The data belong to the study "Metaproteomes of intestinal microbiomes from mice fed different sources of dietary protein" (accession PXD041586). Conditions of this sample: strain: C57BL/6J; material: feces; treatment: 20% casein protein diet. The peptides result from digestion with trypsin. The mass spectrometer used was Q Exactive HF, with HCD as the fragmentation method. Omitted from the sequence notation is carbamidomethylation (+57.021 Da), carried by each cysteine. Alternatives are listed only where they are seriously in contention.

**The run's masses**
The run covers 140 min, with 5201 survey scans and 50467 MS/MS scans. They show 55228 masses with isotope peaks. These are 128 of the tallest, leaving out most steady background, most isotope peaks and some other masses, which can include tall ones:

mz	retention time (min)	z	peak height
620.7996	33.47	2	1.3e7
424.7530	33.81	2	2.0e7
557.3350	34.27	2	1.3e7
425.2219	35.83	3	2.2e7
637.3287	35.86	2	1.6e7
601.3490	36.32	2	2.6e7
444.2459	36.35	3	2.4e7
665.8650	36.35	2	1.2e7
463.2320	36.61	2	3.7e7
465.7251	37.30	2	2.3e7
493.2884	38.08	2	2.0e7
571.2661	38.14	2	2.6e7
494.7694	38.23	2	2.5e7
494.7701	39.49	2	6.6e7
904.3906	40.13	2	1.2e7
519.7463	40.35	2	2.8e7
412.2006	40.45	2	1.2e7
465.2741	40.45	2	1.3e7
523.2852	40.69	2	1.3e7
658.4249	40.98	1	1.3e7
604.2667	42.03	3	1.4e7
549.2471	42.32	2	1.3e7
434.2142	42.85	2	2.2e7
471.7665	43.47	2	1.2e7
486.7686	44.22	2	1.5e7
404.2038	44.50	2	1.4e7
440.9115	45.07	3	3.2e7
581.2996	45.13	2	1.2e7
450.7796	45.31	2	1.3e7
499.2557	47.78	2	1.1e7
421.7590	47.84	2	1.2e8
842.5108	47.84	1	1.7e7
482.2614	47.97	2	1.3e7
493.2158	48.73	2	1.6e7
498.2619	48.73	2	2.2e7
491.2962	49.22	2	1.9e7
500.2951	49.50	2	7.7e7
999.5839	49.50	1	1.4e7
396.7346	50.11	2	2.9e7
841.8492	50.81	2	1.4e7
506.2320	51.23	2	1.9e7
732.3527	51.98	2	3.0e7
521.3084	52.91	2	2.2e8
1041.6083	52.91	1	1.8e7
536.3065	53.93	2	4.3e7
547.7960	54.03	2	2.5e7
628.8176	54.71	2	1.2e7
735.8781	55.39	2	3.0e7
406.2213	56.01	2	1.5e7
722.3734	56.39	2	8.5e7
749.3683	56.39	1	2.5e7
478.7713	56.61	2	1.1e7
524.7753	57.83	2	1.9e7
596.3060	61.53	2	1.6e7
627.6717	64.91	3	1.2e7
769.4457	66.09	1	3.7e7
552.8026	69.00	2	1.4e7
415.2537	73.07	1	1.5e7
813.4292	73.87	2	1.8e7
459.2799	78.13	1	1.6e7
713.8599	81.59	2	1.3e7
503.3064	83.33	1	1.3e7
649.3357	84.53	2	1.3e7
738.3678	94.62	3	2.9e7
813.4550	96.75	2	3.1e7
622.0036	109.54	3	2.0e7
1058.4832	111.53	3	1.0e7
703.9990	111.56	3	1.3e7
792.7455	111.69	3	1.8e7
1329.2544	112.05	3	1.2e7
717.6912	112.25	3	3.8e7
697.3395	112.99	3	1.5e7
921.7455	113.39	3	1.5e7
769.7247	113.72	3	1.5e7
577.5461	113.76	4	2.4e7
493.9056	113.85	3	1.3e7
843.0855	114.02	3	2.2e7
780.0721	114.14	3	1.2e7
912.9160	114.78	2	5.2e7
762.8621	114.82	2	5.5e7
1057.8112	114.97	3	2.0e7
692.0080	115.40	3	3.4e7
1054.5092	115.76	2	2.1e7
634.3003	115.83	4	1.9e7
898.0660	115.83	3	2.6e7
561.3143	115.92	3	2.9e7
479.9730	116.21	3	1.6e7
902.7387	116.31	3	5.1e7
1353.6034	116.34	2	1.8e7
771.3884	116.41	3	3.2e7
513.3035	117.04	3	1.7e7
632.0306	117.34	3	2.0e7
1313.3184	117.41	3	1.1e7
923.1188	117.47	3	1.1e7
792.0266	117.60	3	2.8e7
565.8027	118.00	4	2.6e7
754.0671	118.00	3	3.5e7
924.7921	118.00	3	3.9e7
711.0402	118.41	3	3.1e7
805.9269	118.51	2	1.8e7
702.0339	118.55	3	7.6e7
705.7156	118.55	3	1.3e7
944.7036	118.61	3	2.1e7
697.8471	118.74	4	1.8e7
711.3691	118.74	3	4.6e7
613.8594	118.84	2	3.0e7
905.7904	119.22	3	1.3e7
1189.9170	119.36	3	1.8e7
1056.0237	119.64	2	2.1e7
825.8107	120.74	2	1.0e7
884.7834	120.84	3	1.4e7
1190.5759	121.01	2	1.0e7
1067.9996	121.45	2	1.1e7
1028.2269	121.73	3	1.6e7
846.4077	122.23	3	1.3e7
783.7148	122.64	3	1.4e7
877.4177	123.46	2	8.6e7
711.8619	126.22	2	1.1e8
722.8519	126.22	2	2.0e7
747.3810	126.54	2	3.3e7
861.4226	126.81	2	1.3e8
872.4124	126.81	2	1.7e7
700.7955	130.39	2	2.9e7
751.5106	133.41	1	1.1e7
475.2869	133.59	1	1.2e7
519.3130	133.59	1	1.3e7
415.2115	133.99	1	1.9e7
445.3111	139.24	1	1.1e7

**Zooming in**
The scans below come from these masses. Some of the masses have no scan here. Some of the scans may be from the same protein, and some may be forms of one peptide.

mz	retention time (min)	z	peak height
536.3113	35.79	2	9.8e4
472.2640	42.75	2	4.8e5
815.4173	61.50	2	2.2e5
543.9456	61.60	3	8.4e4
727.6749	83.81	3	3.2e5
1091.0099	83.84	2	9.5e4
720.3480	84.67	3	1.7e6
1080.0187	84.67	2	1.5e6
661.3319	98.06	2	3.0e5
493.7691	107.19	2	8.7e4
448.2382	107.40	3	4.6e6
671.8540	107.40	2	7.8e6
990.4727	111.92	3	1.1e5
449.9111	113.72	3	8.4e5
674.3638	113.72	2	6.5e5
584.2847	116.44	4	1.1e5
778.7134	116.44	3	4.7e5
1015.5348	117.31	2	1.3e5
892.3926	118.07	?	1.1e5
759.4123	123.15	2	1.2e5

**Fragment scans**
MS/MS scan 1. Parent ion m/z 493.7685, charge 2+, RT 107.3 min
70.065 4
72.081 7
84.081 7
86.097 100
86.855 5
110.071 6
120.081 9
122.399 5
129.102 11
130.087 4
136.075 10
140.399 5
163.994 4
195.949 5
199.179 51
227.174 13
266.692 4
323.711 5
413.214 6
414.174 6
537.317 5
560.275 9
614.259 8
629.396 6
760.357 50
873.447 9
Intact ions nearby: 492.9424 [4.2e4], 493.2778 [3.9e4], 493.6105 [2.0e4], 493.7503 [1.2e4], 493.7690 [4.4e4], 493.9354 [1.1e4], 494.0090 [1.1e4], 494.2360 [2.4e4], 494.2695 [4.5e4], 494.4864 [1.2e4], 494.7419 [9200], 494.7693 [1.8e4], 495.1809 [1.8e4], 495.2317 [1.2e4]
Matched peaks: 84.081 immonium K-17, 86.097 immonium L/I, 110.071 immonium H, 120.081 immonium F, 129.102 y1-18, 130.087 y1-17, 199.179 a2, 227.174 b2, 413.214 y3, 414.174 EFH internal, 560.275 y4, 760.357 y6, 873.447 y7
Likeliest peptide: ILAEFHEK
How sure: highly likely, 95%

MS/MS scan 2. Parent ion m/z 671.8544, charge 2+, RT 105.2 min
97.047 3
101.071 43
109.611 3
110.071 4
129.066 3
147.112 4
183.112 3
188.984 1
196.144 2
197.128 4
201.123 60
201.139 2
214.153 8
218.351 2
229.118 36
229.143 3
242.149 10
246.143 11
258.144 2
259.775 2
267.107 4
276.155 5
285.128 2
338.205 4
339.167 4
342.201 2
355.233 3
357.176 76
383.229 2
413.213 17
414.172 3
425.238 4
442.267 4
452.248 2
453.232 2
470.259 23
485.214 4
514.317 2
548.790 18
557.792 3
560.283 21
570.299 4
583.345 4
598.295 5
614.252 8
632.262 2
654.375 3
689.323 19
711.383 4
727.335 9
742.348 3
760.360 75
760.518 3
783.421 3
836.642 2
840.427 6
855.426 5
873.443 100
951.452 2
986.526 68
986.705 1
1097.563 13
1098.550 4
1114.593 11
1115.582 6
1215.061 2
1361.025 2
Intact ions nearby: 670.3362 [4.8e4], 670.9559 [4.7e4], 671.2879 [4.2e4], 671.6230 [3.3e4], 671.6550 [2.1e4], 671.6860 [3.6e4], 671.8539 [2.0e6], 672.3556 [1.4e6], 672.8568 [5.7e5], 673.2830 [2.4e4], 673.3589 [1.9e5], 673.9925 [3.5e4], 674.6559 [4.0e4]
Relative to scan 1, the neutral mass is about 356.17 Da heavier. Recurring here: that scan's y3, y4, y6 and y7. Shifted by that mass: scan 1's b2 to 583.345 (b5 here).
Matched peaks: 101.071 immonium Q, 110.071 immonium H, 147.112 y1, 201.123 a2, 214.153 LQ-28 internal, 229.118 b2, 242.149 LQ internal, 258.144 y2-18, 267.107 HE internal, 276.155 y2, 339.167 b3-18, 355.233 LQI internal, 357.176 b3, 413.213 y3, 442.267 a4, 452.248 b4-18, 453.232 b4-17, 470.259 b4, 485.214 AEFH internal, 548.790 y9-18^2+, 557.792 y9^2+, 560.283 y4, 583.345 b5, 654.375 b6, 689.323 y5, 742.348 y6-18, 760.360 y6, 783.421 b7, 855.426 y7-18, 873.443 y7, 986.526 y8, 1097.563 y9-17, 1114.593 y9
Likeliest peptide: DLQILAEFHEK
How sure: almost certain, 99%

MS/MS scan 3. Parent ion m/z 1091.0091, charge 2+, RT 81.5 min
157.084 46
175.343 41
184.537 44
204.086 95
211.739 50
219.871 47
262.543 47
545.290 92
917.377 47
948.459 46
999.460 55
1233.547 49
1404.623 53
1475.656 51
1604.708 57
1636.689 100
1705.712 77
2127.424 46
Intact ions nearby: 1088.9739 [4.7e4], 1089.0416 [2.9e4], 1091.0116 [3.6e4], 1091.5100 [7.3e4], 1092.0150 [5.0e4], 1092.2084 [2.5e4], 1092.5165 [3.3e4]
Matched peaks: 545.290 y5, 948.459 y8, 1233.547 b11, 1404.623 y12, 1475.656 y13, 1604.708 y14, 1636.689 b14
Likeliest peptide: ALYQTEAFTADFQQPTEAK with a sodium ion in place of a proton (+21.982 Da); the site is not settled
How sure: about even, 40%
Other possibilities: another sequence or form - about even, 60%

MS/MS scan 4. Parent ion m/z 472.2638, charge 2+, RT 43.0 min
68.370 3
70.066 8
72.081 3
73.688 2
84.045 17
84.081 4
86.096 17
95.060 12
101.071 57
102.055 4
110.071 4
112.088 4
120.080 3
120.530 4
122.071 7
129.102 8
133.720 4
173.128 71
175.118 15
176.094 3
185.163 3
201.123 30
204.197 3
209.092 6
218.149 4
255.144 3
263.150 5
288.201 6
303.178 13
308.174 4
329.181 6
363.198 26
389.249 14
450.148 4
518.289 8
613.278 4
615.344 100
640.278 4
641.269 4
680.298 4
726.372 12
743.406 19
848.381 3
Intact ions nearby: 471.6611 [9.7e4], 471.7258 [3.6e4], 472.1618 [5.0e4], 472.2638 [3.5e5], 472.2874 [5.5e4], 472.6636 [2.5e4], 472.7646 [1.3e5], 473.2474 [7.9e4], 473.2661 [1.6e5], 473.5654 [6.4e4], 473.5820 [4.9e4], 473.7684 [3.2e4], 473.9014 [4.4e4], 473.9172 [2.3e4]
Matched peaks: 70.066 immonium P, 84.045 immonium E-18, 86.096 immonium L/I, 101.071 immonium Q, 102.055 immonium E, 112.088 immonium R-17, 173.128 a2, 175.118 y1, 201.123 b2, 288.201 y2, 308.174 y5^2+, 329.181 b3, 363.198 y6-18^2+, 389.249 y3, 518.289 y4, 615.344 y5, 726.372 y6-17, 743.406 y6
Likeliest peptide: SLQPETLR
How sure: almost certain, 99%

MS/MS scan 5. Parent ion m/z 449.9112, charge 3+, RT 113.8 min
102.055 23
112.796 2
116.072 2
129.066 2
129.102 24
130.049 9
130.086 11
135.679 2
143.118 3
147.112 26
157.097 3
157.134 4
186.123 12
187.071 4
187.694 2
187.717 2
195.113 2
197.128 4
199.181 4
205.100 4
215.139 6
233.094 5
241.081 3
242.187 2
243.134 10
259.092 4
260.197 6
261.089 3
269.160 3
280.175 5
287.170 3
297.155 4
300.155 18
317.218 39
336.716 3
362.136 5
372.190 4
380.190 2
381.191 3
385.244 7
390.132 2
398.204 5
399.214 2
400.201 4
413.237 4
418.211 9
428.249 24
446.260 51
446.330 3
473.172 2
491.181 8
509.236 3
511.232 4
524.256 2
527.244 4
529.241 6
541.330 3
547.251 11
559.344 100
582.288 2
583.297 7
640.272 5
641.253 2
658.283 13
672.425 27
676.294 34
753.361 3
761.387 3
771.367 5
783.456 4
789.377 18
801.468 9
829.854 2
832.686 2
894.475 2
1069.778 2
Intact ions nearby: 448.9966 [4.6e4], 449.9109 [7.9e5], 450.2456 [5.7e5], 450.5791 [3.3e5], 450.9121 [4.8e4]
Matched peaks: 102.055 immonium E, 129.102 y1-18, 130.086 y1-17, 147.112 y1, 186.123 b2, 187.071 EG internal, 205.100 TM-28 internal, 215.139 EI-28 internal, 233.094 TM internal, 241.081 EE-18 internal, 242.187 y2-18, 243.134 EI internal, 259.092 EE internal, 260.197 y2, 261.089 ME internal, 269.160 b3-18, 280.175 y5^2+, 287.170 b3, 300.155 LEG internal, 317.218 y3, 336.716 y6^2+, 362.136 TME internal, 390.132 MEE internal, 400.201 b4-18, 413.237 ILEG internal, 418.211 b4, 428.249 y4-18, 446.260 y4, 491.181 TMEE internal, 529.241 b5-18, 541.330 y5-18, 547.251 b5, 559.344 y5, 658.283 b6-18, 672.425 y6, 676.294 b6, 761.387 a7, 771.367 b7-18, 783.456 y7-18, 789.377 b7, 801.468 y7
Likeliest peptide: GKTMEEILEGLK
How sure: almost certain, 99%

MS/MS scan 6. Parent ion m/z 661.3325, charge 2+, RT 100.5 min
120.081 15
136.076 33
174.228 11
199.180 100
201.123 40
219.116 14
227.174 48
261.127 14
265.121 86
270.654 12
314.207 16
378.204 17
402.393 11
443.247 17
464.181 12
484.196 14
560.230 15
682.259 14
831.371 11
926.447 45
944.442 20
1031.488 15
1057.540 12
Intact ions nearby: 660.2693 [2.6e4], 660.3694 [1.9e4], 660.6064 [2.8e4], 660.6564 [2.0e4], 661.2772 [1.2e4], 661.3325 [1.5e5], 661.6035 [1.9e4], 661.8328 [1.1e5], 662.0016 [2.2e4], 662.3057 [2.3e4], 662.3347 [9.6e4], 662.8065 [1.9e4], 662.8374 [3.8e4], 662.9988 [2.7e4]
Matched peaks: 199.180 a2, 201.123 y2-64, 227.174 b2, 261.127 LM[Oxidation] internal, 265.121 y2, 314.207 b3, 378.204 y3, 443.247 b4, 926.447 b9-18, 944.442 b9, 1031.488 y10-64, 1057.540 b10
Likeliest peptide: LISELDDGTLM[Oxidation]V
How sure: highly likely, 85%
Other possibilities: another sequence or form - less likely, 15%

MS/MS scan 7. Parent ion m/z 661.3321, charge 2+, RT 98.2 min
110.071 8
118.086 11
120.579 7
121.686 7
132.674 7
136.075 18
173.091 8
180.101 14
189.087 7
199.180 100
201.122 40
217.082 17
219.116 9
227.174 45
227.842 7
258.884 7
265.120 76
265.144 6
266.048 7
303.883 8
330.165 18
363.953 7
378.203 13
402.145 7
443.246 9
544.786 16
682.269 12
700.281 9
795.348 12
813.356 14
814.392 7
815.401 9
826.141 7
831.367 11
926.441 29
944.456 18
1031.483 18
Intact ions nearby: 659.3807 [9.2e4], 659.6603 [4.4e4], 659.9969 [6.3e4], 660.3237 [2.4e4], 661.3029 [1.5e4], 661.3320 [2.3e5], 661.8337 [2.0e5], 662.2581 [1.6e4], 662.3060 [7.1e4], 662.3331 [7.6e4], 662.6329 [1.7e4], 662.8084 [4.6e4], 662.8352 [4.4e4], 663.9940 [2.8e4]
The same precursor as scan 6, but 2 min earlier. Shared peaks include that scan's b2, b4, b9, y2 and y3.
Matched peaks: 118.086 y1, 189.087 SE-28 internal, 199.180 a2, 201.122 y2-64, 217.082 SE internal, 227.174 b2, 265.120 y2, 330.165 ISE internal, 378.203 y3, 443.246 b4, 926.441 b9-18, 944.456 b9, 1031.483 y10-64
Likeliest peptide: LISELDDGTLM[Oxidation]V
How sure: highly likely, 85%
Other possibilities: another sequence or form - less likely, 15%

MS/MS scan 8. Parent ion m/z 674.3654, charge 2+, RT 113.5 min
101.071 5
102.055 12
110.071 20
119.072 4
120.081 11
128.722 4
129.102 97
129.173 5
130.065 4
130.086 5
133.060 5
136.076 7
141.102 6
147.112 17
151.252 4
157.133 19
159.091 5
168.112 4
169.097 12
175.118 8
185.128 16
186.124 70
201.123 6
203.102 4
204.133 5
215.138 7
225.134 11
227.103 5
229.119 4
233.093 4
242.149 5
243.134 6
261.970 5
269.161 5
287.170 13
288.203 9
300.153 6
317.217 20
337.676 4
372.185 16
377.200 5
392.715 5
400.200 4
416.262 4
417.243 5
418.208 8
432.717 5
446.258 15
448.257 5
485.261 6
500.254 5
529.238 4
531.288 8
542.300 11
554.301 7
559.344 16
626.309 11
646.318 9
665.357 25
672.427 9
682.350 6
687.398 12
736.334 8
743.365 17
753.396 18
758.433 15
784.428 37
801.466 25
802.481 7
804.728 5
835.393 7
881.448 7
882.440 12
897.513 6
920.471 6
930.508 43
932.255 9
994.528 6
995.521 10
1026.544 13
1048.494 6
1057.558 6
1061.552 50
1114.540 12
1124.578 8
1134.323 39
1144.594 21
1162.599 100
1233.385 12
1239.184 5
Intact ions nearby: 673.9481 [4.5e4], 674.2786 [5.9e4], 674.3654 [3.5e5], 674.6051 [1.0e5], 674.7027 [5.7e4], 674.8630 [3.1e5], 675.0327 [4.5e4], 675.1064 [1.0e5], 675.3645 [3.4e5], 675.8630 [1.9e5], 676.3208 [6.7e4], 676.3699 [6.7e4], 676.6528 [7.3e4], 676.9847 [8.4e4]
Same neutral mass as scan 5, in a different charge state and at about the same time. Shared peaks include scan 5's b3, b4, y1, y3, y4, y5, y6 and y7.
Matched peaks: 102.055 immonium E, 129.102 y1-18, 130.086 y1-17, 147.112 y1, 168.112 b2-18, 169.097 b2-17, 186.124 b2, 215.138 EI-28 internal, 233.093 TM internal, 243.134 EI internal, 269.161 b3-18, 287.170 b3, 300.153 LEG internal, 317.217 y3, 400.200 b4-18, 418.208 b4, 446.258 y4, 485.261 EEIL internal, 529.238 b5-18, 559.344 y5, 665.357 precursor-18^2+, 672.427 y6, 801.466 y7, 930.508 y8, 1061.552 y9, 1144.594 y10-18, 1162.599 y10
Likeliest peptide: GKTMEEILEGLK
How sure: almost certain, 99%
Further peaks fit a co-eluting peptide: RTVNALEIELQAQHELR, 3+, precursor 674.04. Ions: 175.118 y1, 288.203 y2, 417.243 y3, 542.300 b5, 554.301 y4, 753.396 y6, 784.428 b7, 897.513 b8

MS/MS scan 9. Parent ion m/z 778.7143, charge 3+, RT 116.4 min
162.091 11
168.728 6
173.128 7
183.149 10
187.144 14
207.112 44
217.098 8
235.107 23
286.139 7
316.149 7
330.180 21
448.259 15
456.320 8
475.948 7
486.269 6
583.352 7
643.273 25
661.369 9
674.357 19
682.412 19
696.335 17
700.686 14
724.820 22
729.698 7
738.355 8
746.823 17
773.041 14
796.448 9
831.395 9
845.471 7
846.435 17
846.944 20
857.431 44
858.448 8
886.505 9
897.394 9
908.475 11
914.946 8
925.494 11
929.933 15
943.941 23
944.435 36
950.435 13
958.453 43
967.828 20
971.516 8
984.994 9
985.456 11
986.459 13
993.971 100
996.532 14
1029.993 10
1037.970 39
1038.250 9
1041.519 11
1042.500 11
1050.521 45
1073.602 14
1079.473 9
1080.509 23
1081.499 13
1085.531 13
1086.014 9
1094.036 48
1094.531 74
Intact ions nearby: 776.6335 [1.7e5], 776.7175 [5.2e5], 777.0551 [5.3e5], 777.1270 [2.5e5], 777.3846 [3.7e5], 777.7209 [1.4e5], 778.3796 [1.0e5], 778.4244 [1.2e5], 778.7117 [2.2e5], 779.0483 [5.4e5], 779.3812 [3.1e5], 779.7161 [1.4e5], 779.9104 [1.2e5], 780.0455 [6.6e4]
Matched peaks: 207.112 a2, 217.098 b2-18, 235.107 b2, 330.180 b3-18, 448.259 y4, 643.273 b6, 674.357 y6, 700.686 y18^3+, 724.820 b12^2+, 773.041 precursor-17^3+, 846.435 y14^2+, 846.944 y14^2+ iso1, 886.505 y8, 914.946 y15^2+, 943.941 b16^2+, 944.435 b8-18, 958.453 y16^2+, 985.456 y17-17^2+, 993.971 y17^2+, 1037.970 b18^2+, 1041.519 y18-18^2+, 1050.521 y18^2+, 1086.014 b19-17^2+, 1094.036 y19^2+, 1094.531 b19^2+
Likeliest peptide: FSIASDYRLEEDVLPEMGIK plus a sodium ion in place of a proton (+21.982 Da), site not determined
How sure: highly likely, 90%

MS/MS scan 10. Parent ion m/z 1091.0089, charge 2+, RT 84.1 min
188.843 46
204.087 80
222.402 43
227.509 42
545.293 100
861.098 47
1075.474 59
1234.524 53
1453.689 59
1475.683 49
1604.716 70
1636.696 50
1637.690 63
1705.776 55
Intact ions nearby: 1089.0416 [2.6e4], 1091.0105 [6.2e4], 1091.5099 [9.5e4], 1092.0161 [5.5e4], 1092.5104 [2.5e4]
Matched peaks: 545.293 y5, 1453.689 y13, 1604.716 y14, 1636.696 b14, 1637.690 b14 iso1, 1705.776 y15
Likeliest peptide: ALYQTEAFTADFQQPTEAK plus a sodium ion in place of a proton (+21.982 Da), site not determined
How sure: about even, 40%
Other possibilities: another sequence or form - about even, 60%

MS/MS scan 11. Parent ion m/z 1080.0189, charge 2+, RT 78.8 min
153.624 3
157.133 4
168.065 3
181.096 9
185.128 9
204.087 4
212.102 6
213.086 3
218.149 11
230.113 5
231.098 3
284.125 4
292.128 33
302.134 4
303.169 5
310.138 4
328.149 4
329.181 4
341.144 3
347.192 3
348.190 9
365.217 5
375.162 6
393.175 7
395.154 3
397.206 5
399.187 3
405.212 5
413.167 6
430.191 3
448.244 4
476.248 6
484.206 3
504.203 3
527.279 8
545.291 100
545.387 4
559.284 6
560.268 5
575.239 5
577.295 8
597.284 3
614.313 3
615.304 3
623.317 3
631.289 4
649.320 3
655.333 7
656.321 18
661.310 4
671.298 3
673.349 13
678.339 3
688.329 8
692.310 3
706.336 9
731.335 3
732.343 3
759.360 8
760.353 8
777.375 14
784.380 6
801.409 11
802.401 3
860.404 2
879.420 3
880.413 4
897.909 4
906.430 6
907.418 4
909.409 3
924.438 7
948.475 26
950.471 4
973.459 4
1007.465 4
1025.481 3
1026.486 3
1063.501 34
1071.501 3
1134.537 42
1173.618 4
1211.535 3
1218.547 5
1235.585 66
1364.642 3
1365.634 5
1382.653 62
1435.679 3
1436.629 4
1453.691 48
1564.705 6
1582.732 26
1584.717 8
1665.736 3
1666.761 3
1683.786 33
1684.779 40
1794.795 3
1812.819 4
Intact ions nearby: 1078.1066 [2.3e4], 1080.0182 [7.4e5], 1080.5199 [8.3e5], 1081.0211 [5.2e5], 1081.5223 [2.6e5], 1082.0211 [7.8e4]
Matched peaks: 157.133 a2, 185.128 b2, 212.102 QT-18 internal, 213.086 TE-18 internal, 218.149 y2, 230.113 QT internal, 231.098 TE internal, 284.125 TEA-18 internal, 292.128 YQ internal, 302.134 TEA internal, 310.138 PTE-18 internal, 328.149 PTE internal, 329.181 y3-18, 347.192 y3, 348.190 b3, 375.162 YQT-18 internal, 393.175 YQT internal, 399.187 PTEA internal, 405.212 LYQ internal, 430.191 QTEA internal, 476.248 b4, 527.279 y5-18, 545.291 y5, 559.284 b5-18, 560.268 b5-17, 577.295 b5, 655.333 y6-18, 656.321 y6-17, 673.349 y6, 678.339 a6, 688.329 b6-18, 706.336 b6, 759.360 b7-18, 760.353 b7-17, 777.375 b7, 784.380 y7-17, 801.409 y7, 897.909 y16-17^2+, 906.430 y16^2+, 907.418 b8-17, 924.438 b8, 948.475 y8, 1025.481 b9, 1026.486 b9 iso1, 1063.501 y9, 1071.501 precursor-17^2+, 1134.537 y10, 1218.547 y11-17, 1235.585 y11, 1364.642 y12-18, 1365.634 y12-17, 1382.653 y12, 1435.679 y13-18, 1453.691 y13, 1582.732 y14, 1666.761 y15-17, 1683.786 y15, 1684.779 y15 iso1, 1794.795 y16-17
Likeliest peptide: ALYQTEAFTADFQQPTEAK
How sure: almost certain, 99%

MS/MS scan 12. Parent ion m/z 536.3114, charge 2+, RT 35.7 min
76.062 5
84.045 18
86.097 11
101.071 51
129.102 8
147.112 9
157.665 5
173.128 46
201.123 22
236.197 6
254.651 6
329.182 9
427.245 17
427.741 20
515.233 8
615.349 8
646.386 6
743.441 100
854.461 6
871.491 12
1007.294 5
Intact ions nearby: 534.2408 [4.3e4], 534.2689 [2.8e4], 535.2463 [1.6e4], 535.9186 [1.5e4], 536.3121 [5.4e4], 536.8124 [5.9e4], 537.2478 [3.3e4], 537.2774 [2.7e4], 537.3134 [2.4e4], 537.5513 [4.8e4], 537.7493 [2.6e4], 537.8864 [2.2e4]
Against scan 4, this peptide measures about 128.10 Da heavier. Shared peaks include scan 4's b2 and b3. Moved by the same mass: that scan's y4 to 646.386 (y5 here), y5 to 743.441 (y6 here), y6 to 871.491 (y7 here).
Matched peaks: 84.045 immonium E-18, 86.097 immonium L/I, 101.071 immonium Q, 129.102 y1-18, 147.112 y1, 173.128 a2, 201.123 b2, 329.182 b3, 427.245 y7-18^2+, 427.741 y7-17^2+, 646.386 y5, 743.441 y6, 854.461 y7-17, 871.491 y7
Likeliest peptide: SLQPETLRK
How sure: almost certain, 99%

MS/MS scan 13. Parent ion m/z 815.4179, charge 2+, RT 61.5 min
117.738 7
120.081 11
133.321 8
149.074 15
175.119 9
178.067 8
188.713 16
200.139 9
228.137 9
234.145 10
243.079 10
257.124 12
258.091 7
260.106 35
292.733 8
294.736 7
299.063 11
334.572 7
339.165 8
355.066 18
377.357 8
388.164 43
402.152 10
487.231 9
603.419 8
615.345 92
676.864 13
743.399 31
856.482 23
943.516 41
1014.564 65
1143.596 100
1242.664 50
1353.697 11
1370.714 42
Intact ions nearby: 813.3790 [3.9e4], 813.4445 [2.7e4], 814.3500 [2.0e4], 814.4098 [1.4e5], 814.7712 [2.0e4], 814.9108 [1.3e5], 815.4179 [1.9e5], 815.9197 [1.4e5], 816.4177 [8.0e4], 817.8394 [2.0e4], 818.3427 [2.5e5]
Relative to scan 4, the neutral mass is about 686.31 Da heavier. Shared peaks include scan 4's y1, y5 and y6.
Matched peaks: 175.119 y1, 243.079 b2-17, 257.124 QQ internal, 260.106 b2, 388.164 b3, 487.231 b4, 615.345 y5, 676.864 y12-18^2+, 743.399 y6, 856.482 y7, 943.516 y8, 1014.564 y9, 1143.596 y10, 1242.664 y11, 1353.697 y12-17, 1370.714 y12
Likeliest peptide: MQQVEASLQPETLR
How sure: almost certain, 99%

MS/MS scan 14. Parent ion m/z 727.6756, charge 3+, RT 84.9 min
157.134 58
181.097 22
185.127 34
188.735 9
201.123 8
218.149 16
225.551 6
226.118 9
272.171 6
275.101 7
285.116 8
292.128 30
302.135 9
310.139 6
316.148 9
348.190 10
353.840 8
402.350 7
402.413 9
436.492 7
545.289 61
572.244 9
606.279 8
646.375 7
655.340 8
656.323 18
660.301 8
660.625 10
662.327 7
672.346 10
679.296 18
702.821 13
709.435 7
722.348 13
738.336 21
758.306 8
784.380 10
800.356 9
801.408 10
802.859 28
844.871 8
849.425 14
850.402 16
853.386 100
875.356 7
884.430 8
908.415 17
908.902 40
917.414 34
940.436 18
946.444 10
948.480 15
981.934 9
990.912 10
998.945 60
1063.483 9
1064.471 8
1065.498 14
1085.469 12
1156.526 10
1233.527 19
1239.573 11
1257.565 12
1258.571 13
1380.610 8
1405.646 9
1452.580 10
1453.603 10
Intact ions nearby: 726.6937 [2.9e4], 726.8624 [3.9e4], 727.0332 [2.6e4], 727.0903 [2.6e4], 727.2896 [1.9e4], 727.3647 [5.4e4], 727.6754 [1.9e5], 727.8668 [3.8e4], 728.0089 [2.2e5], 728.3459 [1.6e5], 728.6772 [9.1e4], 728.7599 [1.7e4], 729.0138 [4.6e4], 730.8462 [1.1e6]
Compared with scan 11, this peptide measures about 21.98 Da heavier. The peaks in common include scan 11's b2, b3, y2, y5, y7 and y8. Moved by the same mass, divided by the ion's charge: scan 11's y9 to 1085.469, y10 to 1156.526, y11 to 1257.565, y16^2+ to 917.414.
Matched peaks: 157.134 a2, 185.127 b2, 201.123 y2-17, 218.149 y2, 226.118 QP internal, 292.128 YQ internal, 302.135 TEA internal, 348.190 b3, 545.289 y5, 655.340 y6-18, 656.323 y6-17, 702.821 y12^2+, 738.336 y13^2+, 784.380 y7-17, 801.408 y7, 802.859 y14^2+, 844.871 y15-17^2+, 853.386 y15^2+, 908.415 y16-18^2+, 908.902 y16-17^2+, 917.414 y16^2+, 948.480 y8, 998.945 y17^2+, 1085.469 y9, 1156.526 y10, 1233.527 b11, 1239.573 y11-18, 1257.565 y11, 1258.571 y11 iso1, 1380.610 b12
Likeliest peptide: ALYQTEAFTADFQQPTEAK + a sodium ion in place of a proton (+21.982 Da) (site open)
How sure: highly likely, 90%

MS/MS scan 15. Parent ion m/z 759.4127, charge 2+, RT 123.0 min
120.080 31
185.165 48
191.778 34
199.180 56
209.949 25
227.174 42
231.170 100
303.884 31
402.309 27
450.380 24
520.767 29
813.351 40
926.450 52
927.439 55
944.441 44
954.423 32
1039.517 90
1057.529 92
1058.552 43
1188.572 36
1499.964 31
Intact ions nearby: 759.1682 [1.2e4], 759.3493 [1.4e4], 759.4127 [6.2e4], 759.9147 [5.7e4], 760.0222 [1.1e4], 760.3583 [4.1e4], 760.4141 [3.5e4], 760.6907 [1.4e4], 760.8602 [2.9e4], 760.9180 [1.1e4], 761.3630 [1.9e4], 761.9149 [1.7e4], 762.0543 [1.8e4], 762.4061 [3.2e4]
Compared with scan 6, this peptide measures about 196.16 Da heavier. Shared peaks include that scan's b2, b9 and b10.
Matched peaks: 199.180 a2, 227.174 b2, 231.170 y2, 926.450 b9-18, 944.441 b9, 1039.517 b10-18, 1057.529 b10, 1188.572 b11
Likeliest peptide: LISELDDGTLMVLV
How sure: highly likely, 90%

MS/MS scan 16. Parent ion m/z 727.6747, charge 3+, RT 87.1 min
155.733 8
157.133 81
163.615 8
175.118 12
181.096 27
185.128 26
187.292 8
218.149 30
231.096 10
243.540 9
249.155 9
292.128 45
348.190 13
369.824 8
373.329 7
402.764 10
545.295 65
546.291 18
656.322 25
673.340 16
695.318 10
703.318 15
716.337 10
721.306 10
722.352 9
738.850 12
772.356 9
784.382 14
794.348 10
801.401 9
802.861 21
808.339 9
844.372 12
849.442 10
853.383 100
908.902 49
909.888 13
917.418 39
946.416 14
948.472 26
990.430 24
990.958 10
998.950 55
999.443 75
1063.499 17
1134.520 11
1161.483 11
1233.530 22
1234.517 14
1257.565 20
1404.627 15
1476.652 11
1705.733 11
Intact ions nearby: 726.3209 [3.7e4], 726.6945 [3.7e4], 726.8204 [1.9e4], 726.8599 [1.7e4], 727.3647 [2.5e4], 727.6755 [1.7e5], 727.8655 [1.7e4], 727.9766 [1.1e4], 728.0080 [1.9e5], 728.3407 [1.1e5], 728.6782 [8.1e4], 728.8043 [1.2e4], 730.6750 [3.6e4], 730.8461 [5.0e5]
The same precursor as scan 14, but 2 min later. A modification may sit on another residue here, which would move the fragments between the two sites. The peaks in common include that scan's y2, y5, y7, y8, y14^2+, y15^2+, y16^2+ and y17^2+.
Matched peaks: 157.133 a2, 185.128 b2, 218.149 y2, 231.096 TE internal, 292.128 YQ internal, 348.190 b3, 545.295 y5, 656.322 y6-17, 673.340 y6, 784.382 y7-17, 794.348 y14-17^2+, 801.401 y7, 802.861 y14^2+, 844.372 y15-18^2+, 853.383 y15^2+, 908.902 y16-17^2+, 917.418 y16^2+, 946.416 b8, 948.472 y8, 990.430 y17-17^2+, 998.950 y17^2+, 999.443 y17^2+ iso1, 1063.499 y9, 1134.520 y10, 1233.530 b11
Likeliest peptide: ALYQTEAFTADFQQPTEAK with a sodium ion in place of a proton (+21.982 Da); the site is not settled
How sure: highly likely, 90%

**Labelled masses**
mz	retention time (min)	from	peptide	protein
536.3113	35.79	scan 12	SLQPETLRK	Serpina3k (or a close relative)
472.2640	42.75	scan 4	SLQPETLR	Serpina3k (or a close relative)
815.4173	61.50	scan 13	MQQVEASLQPETLR	Serpina3k (or a close relative)
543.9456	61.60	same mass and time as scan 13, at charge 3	MQQVEASLQPETLR	Serpina3k (or a close relative)
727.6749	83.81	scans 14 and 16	ALYQTEAFTADFQQPTEAK with a sodium ion in place of a proton (+21.982 Da); the site is not settled	Serpina3k
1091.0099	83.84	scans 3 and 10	ALYQTEAFTADFQQPTEAK + a sodium ion in place of a proton (+21.982 Da) (site open) (only a guess)	Serpina3k, if the peptide is right
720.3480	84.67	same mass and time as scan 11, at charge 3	ALYQTEAFTADFQQPTEAK	Serpina3k
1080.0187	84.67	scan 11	ALYQTEAFTADFQQPTEAK	Serpina3k
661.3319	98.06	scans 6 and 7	LISELDDGTLM[Oxidation]V	Serpina3k
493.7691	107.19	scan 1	ILAEFHEK	Serpina3k (or a close relative)
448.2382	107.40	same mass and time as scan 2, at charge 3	DLQILAEFHEK	Serpina3k (or a close relative)
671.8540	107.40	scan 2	DLQILAEFHEK	Serpina3k (or a close relative)
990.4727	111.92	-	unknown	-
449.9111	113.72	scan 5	GKTMEEILEGLK	Serpina3k
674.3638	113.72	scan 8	GKTMEEILEGLK	Serpina3k
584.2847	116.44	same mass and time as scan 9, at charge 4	FSIASDYRLEEDVLPEMGIK, carrying a sodium ion in place of a proton (+21.982 Da) at an undetermined site	Serpina3k
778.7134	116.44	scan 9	FSIASDYRLEEDVLPEMGIK plus a sodium ion in place of a proton (+21.982 Da), site not determined	Serpina3k
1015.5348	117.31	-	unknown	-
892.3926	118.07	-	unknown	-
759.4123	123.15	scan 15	LISELDDGTLMVLV	Serpina3k

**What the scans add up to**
- Scans 1, 2, 4, 5, 6, 7, 8, 9, 11, 12, 13, 14, 15 and 16: 10 peptides of Serine (or cysteine) peptidase inhibitor, clade A, member 3K (Serpina3k, A0A0R4J0I1, Mus musculus). These scans cover residues 92-103, 145-155, 158-176, 194-207, 283-297 and 315-334 of its 418 residues. 5 of the peptides could also come from a close relative. Scans 3 and 10 may belong here too.